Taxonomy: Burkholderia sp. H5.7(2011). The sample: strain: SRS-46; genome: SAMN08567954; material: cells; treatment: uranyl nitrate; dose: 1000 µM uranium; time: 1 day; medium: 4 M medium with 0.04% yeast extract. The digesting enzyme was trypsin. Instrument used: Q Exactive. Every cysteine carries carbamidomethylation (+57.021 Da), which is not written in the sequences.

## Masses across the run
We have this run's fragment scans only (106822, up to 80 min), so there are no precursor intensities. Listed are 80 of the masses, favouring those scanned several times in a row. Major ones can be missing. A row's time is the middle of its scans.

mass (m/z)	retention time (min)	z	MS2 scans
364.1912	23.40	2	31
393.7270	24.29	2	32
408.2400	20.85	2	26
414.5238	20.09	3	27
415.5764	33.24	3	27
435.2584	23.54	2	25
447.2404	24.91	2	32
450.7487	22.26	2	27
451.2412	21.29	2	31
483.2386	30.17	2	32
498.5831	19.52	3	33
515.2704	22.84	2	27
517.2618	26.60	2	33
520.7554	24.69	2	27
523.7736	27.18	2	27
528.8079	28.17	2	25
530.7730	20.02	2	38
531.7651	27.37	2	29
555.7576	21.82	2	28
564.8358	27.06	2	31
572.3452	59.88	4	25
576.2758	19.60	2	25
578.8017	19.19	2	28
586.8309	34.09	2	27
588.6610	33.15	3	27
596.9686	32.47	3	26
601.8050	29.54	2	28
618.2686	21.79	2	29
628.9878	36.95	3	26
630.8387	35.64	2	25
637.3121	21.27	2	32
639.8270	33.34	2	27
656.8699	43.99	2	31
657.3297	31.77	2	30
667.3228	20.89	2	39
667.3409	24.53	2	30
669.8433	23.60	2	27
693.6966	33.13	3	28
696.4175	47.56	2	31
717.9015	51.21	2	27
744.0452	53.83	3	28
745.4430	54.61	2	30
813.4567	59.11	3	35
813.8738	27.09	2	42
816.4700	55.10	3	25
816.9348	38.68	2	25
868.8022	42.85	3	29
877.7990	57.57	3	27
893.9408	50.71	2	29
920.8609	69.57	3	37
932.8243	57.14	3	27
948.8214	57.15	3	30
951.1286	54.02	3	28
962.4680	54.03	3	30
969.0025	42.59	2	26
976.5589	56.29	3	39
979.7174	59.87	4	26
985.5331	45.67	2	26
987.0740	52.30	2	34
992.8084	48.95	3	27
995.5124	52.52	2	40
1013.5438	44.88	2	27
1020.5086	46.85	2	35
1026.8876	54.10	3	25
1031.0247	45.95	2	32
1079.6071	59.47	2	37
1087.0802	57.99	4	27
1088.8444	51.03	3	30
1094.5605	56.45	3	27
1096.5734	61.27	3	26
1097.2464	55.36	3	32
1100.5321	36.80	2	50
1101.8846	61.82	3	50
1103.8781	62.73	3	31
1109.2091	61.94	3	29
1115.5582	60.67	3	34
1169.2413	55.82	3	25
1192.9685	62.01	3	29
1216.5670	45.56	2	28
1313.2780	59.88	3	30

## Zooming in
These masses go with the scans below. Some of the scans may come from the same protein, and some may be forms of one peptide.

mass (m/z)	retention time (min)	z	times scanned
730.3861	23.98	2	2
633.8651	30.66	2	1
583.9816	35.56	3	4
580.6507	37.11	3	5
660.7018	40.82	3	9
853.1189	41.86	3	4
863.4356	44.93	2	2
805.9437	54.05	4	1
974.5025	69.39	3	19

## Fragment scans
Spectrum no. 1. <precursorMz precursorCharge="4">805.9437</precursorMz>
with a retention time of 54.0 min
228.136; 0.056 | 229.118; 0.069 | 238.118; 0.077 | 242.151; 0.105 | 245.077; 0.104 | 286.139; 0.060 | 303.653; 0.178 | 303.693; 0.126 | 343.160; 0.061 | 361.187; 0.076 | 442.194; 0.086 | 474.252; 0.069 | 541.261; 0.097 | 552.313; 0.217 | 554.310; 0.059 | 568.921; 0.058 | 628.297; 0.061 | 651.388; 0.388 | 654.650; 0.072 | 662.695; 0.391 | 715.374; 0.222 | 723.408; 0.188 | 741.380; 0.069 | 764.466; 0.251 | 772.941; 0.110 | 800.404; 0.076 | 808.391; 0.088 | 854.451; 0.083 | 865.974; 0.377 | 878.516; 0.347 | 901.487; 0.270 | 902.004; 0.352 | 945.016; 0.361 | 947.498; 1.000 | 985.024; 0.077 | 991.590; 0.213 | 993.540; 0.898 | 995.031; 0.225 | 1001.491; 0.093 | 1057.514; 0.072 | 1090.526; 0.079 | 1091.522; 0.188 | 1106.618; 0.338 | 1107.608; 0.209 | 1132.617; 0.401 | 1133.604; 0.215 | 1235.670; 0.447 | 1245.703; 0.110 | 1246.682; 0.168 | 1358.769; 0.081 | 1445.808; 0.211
Peaks accounted for:
361.187: y3 +GER
947.498: y8
474.252: y8(2+)
1132.617: y10 +GK
1245.703: y11 +L
1358.769: y12 +L
1445.808: y13 +S
723.408: y13(2+)
772.941: y14(2+) +V
865.974: y16(2+) +GE
901.487: y17(2+) +A
945.016: y18(2+) +S
993.540: y19(2+) +P
662.695: y19(3+)
552.313: b5
651.388: b6 +V
764.466: b7 +L
878.516: b9 +GG
991.590: b10 +L
1106.618: b11 +D
1235.670: b12 +E
985.024: y19-17(2+)
228.136: internal-LGG
229.118: internal-LD
242.151: internal-QL
245.077: internal-DE
286.139: internal-GLD
343.160: internal-GGLD
442.194: internal-PSAGE
541.261: internal-PSAGEV
Potential peptides:
1. STLLHVLGGLDEPSAGEVSLLGKPFTQLGER: 0.90
Protein: Lipoprotein-releasing system ATP-binding protein LolD (lolD, A0ABD4EA24, Burkholderia ubonensis)

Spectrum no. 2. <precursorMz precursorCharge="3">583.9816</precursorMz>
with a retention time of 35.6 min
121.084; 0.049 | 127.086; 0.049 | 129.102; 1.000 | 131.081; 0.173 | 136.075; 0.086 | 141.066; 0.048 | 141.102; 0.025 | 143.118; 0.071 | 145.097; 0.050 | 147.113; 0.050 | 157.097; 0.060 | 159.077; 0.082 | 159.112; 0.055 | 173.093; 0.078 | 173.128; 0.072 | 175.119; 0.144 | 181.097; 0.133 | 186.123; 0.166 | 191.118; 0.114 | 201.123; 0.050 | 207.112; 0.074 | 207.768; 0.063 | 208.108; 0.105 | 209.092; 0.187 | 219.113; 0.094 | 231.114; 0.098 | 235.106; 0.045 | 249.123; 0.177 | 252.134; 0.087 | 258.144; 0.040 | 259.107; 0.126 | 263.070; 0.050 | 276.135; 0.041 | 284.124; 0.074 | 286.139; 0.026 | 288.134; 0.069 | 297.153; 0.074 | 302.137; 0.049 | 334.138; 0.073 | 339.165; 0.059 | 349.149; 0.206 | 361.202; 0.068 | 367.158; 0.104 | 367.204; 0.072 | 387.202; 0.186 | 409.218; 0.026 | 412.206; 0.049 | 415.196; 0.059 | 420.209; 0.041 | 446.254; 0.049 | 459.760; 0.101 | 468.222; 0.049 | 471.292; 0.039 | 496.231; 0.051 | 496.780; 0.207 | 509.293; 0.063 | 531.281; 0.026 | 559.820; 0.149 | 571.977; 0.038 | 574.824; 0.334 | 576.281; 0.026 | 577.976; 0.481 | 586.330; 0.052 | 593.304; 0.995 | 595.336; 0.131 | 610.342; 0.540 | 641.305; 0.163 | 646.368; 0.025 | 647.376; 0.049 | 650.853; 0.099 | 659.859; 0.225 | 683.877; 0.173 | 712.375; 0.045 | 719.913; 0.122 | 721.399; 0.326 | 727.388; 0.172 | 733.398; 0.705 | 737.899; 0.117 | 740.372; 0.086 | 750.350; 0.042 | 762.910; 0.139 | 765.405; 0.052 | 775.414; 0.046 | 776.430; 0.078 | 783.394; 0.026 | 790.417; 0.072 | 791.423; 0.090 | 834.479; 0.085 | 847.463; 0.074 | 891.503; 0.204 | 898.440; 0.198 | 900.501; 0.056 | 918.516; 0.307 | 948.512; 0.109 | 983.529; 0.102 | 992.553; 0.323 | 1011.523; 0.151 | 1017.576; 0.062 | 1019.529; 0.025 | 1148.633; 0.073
Peaks accounted for:
175.119: y1 +R
593.304: y5
721.399: y6 +K
361.202: y6(2+)
834.479: y7 +I
891.503: y8 +G
446.254: y8(2+)
992.553: y9 +T
496.780: y9(2+)
1148.633: y11 +GV
574.824: y11(2+)
610.342: y12(2+) +A
683.877: y13(2+) +F
727.388: y14(2+) +S
762.910: y15(2+) +A
297.153: b3 +QPA
576.281: y5-17
208.108: b2-18
209.092: b2-17
367.158: b4-17
641.305: b7-18
740.372: b8-18
898.440: b10-18
1011.523: b11-18
577.976: precursor-18(3+)
129.102: internal-GV-28
131.081: internal-AS-28
141.066: internal-AS-18
157.097: internal-GV
159.077: internal-AS
173.128: internal-VT-28
191.118: internal-FA-28
201.123: internal-VT
207.112: internal-SF-28
219.113: internal-FA
235.106: internal-SF
258.144: internal-GVT
276.135: internal-FAG
136.075: imm Y
Potential peptides:
1. QPASFAGVTGIKPTYGR: 0.99
Protein: Glutamyl-tRNA(Gln) amidotransferase subunit A (gatA, A0A2S8J589, Burkholderia cepacia)

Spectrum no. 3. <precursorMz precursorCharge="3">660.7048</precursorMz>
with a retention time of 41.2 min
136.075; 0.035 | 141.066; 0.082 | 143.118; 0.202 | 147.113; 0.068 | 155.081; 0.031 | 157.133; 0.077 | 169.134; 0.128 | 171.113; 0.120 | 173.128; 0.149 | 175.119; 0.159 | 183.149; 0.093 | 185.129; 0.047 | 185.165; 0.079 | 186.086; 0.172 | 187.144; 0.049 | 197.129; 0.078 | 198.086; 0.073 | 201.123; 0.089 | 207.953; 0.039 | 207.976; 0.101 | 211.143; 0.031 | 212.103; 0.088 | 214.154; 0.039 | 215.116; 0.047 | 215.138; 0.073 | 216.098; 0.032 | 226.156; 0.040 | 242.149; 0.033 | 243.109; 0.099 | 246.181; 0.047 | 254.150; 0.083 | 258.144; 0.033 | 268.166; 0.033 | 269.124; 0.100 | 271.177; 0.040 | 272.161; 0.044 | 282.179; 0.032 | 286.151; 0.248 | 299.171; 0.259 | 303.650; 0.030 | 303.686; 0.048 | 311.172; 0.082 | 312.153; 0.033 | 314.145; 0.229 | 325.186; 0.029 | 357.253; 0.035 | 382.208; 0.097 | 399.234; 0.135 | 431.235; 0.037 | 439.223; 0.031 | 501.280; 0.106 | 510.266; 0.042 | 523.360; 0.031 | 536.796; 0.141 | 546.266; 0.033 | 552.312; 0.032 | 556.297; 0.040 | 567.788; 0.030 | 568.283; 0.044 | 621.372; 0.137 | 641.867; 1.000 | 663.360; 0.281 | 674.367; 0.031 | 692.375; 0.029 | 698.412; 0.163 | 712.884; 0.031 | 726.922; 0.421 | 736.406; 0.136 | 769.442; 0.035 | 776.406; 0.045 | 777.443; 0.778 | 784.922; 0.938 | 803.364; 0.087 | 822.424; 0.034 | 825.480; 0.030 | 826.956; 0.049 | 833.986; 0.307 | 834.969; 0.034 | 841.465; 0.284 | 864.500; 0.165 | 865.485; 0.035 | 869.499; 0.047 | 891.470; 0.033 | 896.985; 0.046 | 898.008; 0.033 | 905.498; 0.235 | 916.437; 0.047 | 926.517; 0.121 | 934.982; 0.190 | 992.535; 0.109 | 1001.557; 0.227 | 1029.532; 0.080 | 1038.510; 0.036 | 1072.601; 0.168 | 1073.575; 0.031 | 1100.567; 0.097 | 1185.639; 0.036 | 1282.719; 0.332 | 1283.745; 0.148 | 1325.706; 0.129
Peaks accounted for:
175.119: y1 +R
621.372: y5
736.406: y6 +D
864.500: y7 +K
1001.557: y8 +H
501.280: y8(2+)
1072.601: y9 +A
536.796: y9(2+)
1282.719: y11 +PI
641.867: y11(2+)
698.412: y12(2+) +L
726.922: y13(2+) +G
777.443: y14(2+) +T
833.986: y15(2+) +L
869.499: y16(2+) +A
898.008: y17(2+) +G
926.517: y18(2+) +G
186.086: b3 +GAG
243.109: b4 +G
314.145: b5 +A
825.480: y15-17(2+)
510.266: b7-18
215.116: a4
286.151: a5
143.118: internal-GL-28
157.133: internal-AL-28
171.113: internal-GL
173.128: internal-VT-28
183.149: internal-LP-28
185.129: internal-AL
187.144: internal-LT-28
197.129: internal-LT-18
201.123: internal-VT
211.143: internal-LP
215.138: internal-LT
242.149: internal-GAL
254.150: internal-LTG-18
268.166: internal-GLP
272.161: internal-LTG
282.179: internal-PIA
299.171: internal-GGAL
Potential peptides:
1. GAGGALTGLPIAHKDVFVTR: 0.99
Protein: Glutamyl-tRNA(Gln) amidotransferase subunit A (gatA, A0A2S8J589, Burkholderia cepacia)

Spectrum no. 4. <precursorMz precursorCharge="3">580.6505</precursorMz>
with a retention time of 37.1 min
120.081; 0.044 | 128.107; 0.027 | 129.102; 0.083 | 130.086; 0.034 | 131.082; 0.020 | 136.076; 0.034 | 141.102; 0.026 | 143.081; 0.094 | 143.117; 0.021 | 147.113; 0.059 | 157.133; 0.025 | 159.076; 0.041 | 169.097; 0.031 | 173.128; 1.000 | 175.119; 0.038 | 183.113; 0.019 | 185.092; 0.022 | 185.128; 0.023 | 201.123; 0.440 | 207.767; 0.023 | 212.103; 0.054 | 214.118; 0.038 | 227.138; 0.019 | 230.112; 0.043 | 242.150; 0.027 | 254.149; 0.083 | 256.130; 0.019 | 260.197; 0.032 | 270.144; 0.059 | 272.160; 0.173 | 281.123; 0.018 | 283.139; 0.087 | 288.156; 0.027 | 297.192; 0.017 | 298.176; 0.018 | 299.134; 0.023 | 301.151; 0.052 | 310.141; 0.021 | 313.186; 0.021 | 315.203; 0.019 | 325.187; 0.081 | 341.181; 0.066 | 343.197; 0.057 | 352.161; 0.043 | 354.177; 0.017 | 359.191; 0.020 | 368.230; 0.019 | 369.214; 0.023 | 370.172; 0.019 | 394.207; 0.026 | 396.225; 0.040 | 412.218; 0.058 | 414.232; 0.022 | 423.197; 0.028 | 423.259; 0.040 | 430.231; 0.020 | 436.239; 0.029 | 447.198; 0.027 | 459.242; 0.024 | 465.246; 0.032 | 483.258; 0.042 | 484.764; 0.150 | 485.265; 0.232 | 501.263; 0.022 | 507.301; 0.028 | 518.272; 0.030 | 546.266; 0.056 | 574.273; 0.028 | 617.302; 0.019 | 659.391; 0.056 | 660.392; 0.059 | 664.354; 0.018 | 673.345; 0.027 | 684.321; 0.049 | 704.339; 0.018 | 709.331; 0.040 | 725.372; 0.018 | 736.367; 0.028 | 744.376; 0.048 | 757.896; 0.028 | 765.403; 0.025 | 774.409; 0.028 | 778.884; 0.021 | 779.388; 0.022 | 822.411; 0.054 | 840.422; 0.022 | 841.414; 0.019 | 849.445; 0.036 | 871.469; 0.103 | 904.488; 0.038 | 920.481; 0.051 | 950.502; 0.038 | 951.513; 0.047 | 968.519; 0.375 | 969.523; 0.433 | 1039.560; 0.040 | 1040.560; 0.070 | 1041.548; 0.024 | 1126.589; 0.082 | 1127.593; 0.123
Peaks accounted for: -
Potential peptides: no reliable match

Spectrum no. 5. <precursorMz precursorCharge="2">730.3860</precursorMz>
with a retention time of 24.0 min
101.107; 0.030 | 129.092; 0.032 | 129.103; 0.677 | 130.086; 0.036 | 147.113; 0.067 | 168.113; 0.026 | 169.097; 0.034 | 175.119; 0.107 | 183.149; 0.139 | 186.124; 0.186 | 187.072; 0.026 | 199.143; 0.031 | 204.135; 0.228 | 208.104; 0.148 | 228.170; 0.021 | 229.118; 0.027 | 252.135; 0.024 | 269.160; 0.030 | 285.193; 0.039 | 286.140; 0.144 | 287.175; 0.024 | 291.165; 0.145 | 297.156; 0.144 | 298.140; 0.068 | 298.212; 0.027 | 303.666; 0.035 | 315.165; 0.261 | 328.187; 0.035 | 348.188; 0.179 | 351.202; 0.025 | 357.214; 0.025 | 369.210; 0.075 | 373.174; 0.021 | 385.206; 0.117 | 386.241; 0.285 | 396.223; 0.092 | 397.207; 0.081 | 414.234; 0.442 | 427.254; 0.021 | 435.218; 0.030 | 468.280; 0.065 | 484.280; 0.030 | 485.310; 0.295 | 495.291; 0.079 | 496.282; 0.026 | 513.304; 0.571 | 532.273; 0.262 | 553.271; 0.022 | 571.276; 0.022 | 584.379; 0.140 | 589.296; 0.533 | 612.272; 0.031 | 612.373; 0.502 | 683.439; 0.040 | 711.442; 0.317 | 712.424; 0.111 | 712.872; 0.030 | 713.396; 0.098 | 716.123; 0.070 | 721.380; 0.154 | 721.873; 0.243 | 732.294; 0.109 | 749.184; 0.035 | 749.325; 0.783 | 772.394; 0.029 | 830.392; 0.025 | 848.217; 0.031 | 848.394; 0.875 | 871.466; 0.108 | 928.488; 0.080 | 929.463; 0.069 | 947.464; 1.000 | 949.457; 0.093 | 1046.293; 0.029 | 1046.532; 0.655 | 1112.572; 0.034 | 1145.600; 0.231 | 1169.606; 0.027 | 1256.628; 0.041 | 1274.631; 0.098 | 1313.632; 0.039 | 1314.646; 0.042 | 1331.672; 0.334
Peaks accounted for:
147.113: y1 +K
204.135: y2 +G
291.165: y3 +S
348.188: y4 +G
435.218: y5 +S
532.273: y6 +P
589.296: y7 +G
749.325: y8 +C
848.394: y9 +V
947.464: y10 +V
1046.532: y11 +V
1145.600: y12 +V
1274.631: y13 +E
1331.672: y14 +G
186.124: b2 +KG
315.165: b3 +E
414.234: b4 +V
513.304: b5 +V
612.373: b6 +V
711.442: b7 +V
871.466: b8 +C
928.488: b9 +G
1112.572: b11 +PS
1169.606: b12 +G
1256.628: b13 +S
129.103: y1-18
130.086: y1-17
732.294: y8-17
830.392: y9-18
929.463: y10-18
1314.646: y14-17
168.113: b2-18
169.097: b2-17
297.156: b3-18
298.140: b3-17
396.223: b4-18
397.207: b4-17
495.291: b5-18
496.282: b5-17
101.107: a1
287.175: a3
386.241: a4
485.310: a5
584.379: a6
721.380: precursor-18(2+)
721.873: precursor-17(2+)
187.072: internal-GE
199.143: internal-VV
229.118: internal-EV
286.140: internal-GEV
298.212: internal-VVV
328.187: internal-EVV
385.206: internal-GEVV
427.254: internal-EVVV
Potential peptides:
1. KGEVVVVCGPSGSGK: 0.99
Protein: Arginine transporter ATP-binding subunit (artP, A0A1R1JGL8, Burkholderia ubonensis)

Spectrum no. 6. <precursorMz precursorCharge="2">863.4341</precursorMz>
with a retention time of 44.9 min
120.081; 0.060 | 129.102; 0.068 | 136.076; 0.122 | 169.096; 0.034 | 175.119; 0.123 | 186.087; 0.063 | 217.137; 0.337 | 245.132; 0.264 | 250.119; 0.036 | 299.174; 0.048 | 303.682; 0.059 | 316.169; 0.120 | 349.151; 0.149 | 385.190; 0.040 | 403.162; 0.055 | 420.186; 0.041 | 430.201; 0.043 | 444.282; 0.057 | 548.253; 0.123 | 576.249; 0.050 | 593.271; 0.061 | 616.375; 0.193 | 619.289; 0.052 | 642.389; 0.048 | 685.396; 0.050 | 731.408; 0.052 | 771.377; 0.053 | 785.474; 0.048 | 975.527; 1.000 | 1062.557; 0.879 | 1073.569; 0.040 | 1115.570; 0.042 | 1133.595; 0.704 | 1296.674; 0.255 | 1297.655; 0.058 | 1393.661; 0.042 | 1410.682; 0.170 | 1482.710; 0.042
Peaks accounted for:
175.119: y1 +R
616.375: y6
731.408: y7 +D
975.527: y9 +PF
1062.557: y10 +S
1133.595: y11 +A
245.132: b2 +ML
316.169: b3 +A
593.271: b5 +NY
576.249: b5-17
217.137: a2
186.087: internal-AN
299.174: internal-LAN
349.151: internal-ANY
420.186: internal-ANYA
120.081: imm F
136.076: imm Y
Potential peptides:
1. MLANYASPFDATVVAR: 0.99
Protein: a variant or close relative of Glutamyl-tRNA(Gln) amidotransferase subunit A (gatA, A0A2S8J589, Burkholderia cepacia)

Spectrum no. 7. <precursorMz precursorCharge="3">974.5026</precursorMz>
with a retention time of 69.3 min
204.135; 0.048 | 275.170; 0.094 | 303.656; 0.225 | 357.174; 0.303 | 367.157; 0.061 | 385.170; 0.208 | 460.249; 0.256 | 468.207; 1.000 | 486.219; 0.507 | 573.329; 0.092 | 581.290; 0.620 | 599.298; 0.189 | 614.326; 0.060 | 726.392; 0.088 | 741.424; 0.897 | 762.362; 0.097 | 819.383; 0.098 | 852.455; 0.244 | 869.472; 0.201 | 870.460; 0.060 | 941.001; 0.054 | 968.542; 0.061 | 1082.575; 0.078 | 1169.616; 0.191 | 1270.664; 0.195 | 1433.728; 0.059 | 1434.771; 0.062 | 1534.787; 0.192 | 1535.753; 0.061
Peaks accounted for: -
Potential peptides: no reliable match

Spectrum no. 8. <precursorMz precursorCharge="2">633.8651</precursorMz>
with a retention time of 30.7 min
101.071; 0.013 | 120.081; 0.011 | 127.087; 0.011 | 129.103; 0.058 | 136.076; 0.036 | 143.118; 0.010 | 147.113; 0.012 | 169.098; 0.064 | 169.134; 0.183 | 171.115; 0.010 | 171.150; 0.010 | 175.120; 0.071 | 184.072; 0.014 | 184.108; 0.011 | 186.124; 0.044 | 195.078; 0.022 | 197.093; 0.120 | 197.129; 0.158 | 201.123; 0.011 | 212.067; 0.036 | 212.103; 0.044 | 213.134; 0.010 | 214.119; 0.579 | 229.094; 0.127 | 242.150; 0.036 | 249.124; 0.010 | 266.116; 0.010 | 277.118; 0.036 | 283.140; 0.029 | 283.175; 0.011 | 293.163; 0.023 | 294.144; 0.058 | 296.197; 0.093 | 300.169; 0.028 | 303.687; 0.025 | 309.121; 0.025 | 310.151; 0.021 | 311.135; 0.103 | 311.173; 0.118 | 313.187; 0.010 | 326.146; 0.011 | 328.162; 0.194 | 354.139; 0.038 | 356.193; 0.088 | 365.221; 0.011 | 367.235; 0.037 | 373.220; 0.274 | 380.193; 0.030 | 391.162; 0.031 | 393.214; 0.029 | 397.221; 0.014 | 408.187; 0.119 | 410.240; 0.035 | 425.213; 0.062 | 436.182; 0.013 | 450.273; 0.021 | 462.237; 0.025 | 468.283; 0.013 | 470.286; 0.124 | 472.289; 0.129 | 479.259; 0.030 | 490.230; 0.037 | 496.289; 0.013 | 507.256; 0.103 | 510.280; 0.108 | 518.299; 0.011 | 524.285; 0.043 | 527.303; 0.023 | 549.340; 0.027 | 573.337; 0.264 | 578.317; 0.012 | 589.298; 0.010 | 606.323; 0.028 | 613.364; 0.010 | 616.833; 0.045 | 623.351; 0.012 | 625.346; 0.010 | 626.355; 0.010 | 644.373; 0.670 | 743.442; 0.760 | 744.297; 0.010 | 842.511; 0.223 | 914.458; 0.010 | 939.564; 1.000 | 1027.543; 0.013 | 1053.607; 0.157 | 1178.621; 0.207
Peaks accounted for:
175.120: y1 +R
573.337: y5
644.373: y6 +A
743.442: y7 +V
313.187: b3 +QAL
410.240: b4 +P
524.285: b6 +GG
623.351: b7 +V
393.214: b4-17
507.256: b6-17
606.323: b7-17
101.071: a1
496.289: a6
625.346: precursor-17(2+)
212.103: internal-PGG
214.119: internal-GGV
311.173: internal-PGGV
Potential peptides:
1. QALPGGVAIDIGR: 0.45
Protein: DUF7868 domain-containing protein (WK57_22445, A0AA40R853, Burkholderia ubonensis), if the peptide is right

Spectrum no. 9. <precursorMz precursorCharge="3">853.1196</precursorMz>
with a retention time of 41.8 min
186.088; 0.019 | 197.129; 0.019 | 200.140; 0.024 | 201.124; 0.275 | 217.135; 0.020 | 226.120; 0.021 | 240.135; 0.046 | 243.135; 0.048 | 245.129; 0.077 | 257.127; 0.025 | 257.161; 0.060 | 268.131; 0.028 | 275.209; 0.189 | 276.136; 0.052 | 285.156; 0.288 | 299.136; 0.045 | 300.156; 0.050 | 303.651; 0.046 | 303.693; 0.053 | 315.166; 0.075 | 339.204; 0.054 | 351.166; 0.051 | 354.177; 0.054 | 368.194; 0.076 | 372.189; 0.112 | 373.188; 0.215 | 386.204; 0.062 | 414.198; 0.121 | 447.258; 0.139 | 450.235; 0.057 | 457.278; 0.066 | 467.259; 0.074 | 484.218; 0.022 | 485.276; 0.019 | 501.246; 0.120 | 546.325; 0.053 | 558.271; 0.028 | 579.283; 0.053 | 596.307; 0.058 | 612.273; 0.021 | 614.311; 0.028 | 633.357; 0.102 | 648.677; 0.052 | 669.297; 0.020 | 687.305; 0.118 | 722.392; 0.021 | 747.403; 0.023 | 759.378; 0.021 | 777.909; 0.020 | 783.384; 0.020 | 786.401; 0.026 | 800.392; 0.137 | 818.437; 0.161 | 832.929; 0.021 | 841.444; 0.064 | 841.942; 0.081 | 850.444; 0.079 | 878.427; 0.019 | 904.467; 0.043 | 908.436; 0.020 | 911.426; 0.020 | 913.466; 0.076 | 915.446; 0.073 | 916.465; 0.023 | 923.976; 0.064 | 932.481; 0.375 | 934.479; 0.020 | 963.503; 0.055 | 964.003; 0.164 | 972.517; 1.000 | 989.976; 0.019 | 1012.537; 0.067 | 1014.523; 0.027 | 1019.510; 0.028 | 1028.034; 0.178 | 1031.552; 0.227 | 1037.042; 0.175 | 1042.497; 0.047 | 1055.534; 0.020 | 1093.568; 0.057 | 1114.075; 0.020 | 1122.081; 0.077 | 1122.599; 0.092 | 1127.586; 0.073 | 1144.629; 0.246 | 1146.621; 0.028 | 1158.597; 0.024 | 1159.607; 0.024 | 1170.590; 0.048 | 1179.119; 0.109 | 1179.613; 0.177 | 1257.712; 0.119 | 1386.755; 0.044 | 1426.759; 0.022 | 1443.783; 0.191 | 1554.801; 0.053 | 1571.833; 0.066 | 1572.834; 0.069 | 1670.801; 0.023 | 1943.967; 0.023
Peaks accounted for:
275.209: y2 +KK
447.258: y4 +GD
546.325: y5 +V
633.357: y6 +S
818.437: y8 +GQ
932.481: y9 +N
1031.552: y10 +V
1144.629: y11 +L
1257.712: y12 +I
1386.755: y13 +E
1443.783: y14 +G
722.392: y14(2+)
1571.833: y15 +Q
850.444: y16(2+) +Q
923.976: y17(2+) +F
972.517: y18(2+) +P
1037.042: y19(2+) +E
1093.568: y20(2+) +L
1122.081: y21(2+) +G
1179.119: y22(2+) +N
201.124: b2 +TV
315.166: b3 +N
372.189: b4 +G
485.276: b5 +L
614.311: b6 +E
915.446: y9-17
1014.523: y10-17
1127.586: y11-17
1426.759: y14-17
1554.801: y15-17
777.909: y15-17(2+)
841.444: y16-18(2+)
841.942: y16-17(2+)
963.503: y18-18(2+)
964.003: y18-17(2+)
1028.034: y19-18(2+)
1170.590: y22-17(2+)
354.177: b4-18
467.259: b5-18
596.307: b6-18
457.278: a5
186.088: internal-QG
217.135: internal-PF-28
243.135: internal-LE
245.129: internal-PF
257.127: internal-QQ
276.136: internal-FQ
285.156: internal-NGL
300.156: internal-GLE
373.188: internal-PFQ
414.198: internal-NGLE
501.246: internal-PFQQ
558.271: internal-PFQQG
1179.613: y22(2+) iso1
1572.834: y15 iso1
Potential peptides:
1. TVNGLEPFQQGEILVNGQSVGDKK: 0.99
Protein: Arginine transporter ATP-binding subunit (artP, A0A1R1JGL8, Burkholderia ubonensis)

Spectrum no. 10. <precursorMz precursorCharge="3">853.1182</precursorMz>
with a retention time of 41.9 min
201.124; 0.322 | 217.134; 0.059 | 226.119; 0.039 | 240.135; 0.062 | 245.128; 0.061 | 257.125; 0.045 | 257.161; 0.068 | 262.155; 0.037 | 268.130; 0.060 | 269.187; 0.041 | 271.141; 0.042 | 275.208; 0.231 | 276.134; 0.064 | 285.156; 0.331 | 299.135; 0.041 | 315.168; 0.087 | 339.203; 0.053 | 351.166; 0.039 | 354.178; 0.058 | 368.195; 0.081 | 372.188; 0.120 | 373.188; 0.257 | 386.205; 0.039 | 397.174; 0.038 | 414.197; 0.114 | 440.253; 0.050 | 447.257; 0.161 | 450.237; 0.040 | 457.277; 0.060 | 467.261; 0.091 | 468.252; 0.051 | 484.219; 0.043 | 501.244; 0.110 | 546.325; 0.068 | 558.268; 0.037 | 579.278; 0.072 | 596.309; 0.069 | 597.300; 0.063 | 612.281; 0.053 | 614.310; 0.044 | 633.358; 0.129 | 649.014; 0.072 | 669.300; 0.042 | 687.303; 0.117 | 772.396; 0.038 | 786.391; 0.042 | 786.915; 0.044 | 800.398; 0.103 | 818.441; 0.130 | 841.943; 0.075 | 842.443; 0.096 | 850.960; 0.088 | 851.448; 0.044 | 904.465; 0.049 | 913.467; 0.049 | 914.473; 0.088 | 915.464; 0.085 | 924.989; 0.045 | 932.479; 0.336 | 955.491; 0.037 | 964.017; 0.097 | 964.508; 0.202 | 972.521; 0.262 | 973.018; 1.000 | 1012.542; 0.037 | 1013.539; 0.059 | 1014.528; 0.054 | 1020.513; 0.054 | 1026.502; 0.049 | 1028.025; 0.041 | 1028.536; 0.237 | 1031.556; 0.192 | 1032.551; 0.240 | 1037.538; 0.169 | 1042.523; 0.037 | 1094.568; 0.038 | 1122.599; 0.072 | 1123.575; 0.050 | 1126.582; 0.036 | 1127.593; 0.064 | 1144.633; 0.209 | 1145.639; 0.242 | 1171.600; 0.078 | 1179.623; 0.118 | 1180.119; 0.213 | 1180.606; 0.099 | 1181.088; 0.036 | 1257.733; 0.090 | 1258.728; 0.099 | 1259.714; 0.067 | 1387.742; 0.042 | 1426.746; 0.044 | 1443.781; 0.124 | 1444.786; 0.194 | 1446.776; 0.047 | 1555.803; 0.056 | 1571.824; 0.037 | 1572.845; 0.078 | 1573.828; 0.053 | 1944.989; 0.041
The same precursor as scan 9 and at about the same time. Shared peaks include that scan's y5, y6, y8, y9, y10, y11, y14 and y18(2+).
Peaks accounted for:
275.208: y2 +KK
447.257: y4 +GD
546.325: y5 +V
633.358: y6 +S
818.441: y8 +GQ
932.479: y9 +N
1031.556: y10 +V
1144.633: y11 +L
1443.781: y14 +GEI
972.521: y18(2+)
201.124: b2 +TV
315.168: b3 +N
372.188: b4 +G
614.310: b6 +LE
914.473: y9-18
1013.539: y10-18
1014.528: y10-17
1426.746: y14-17
841.943: y16-17(2+)
1028.025: y19-18(2+)
354.178: b4-18
467.261: b5-18
596.309: b6-18
271.141: internal-VNG
285.156: internal-NGL
373.188: internal-PFQ
414.197: internal-NGLE
501.244: internal-PFQQ
558.268: internal-PFQQG
842.443: y16-17(2+) iso1
1032.551: y10 iso1
1145.639: y11 iso1
1444.786: y14 iso1
Potential peptides:
1. TVNGLEPFQQGEILVNGQSVGDKK: 0.99
Protein: Arginine transporter ATP-binding subunit (artP, A0A1R1JGL8, Burkholderia ubonensis)

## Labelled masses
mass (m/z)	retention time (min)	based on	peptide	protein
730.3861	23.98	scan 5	KGEVVVVCGPSGSGK	artP
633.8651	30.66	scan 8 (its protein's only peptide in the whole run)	QALPGGVAIDIGR (only a guess)	DUF7868 domain-containing protein (A0AA40R853), if the peptide is right (rests on one peptide)
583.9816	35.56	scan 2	QPASFAGVTGIKPTYGR	gatA
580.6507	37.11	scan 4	not assigned	-
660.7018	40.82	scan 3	GAGGALTGLPIAHKDVFVTR	gatA
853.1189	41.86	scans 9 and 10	TVNGLEPFQQGEILVNGQSVGDKK	artP
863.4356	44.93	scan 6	MLANYASPFDATVVAR	a variant or close relative of gatA
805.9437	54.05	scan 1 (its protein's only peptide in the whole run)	STLLHVLGGLDEPSAGEVSLLGKPFTQLGER	lolD (rests on one peptide)
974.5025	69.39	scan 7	not assigned	-

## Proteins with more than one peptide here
- Scans 2, 3 and 6: 3 peptides of Glutamyl-tRNA(Gln) amidotransferase subunit A (gatA, A0A2S8J589, Burkholderia cepacia) or of its close relatives.
- Scans 5, 9 and 10: 2 peptides of Arginine transporter ATP-binding subunit (artP, A0A1R1JGL8, Burkholderia ubonensis). These scans cover residues 26-40 and 46-69 of its 241 residues.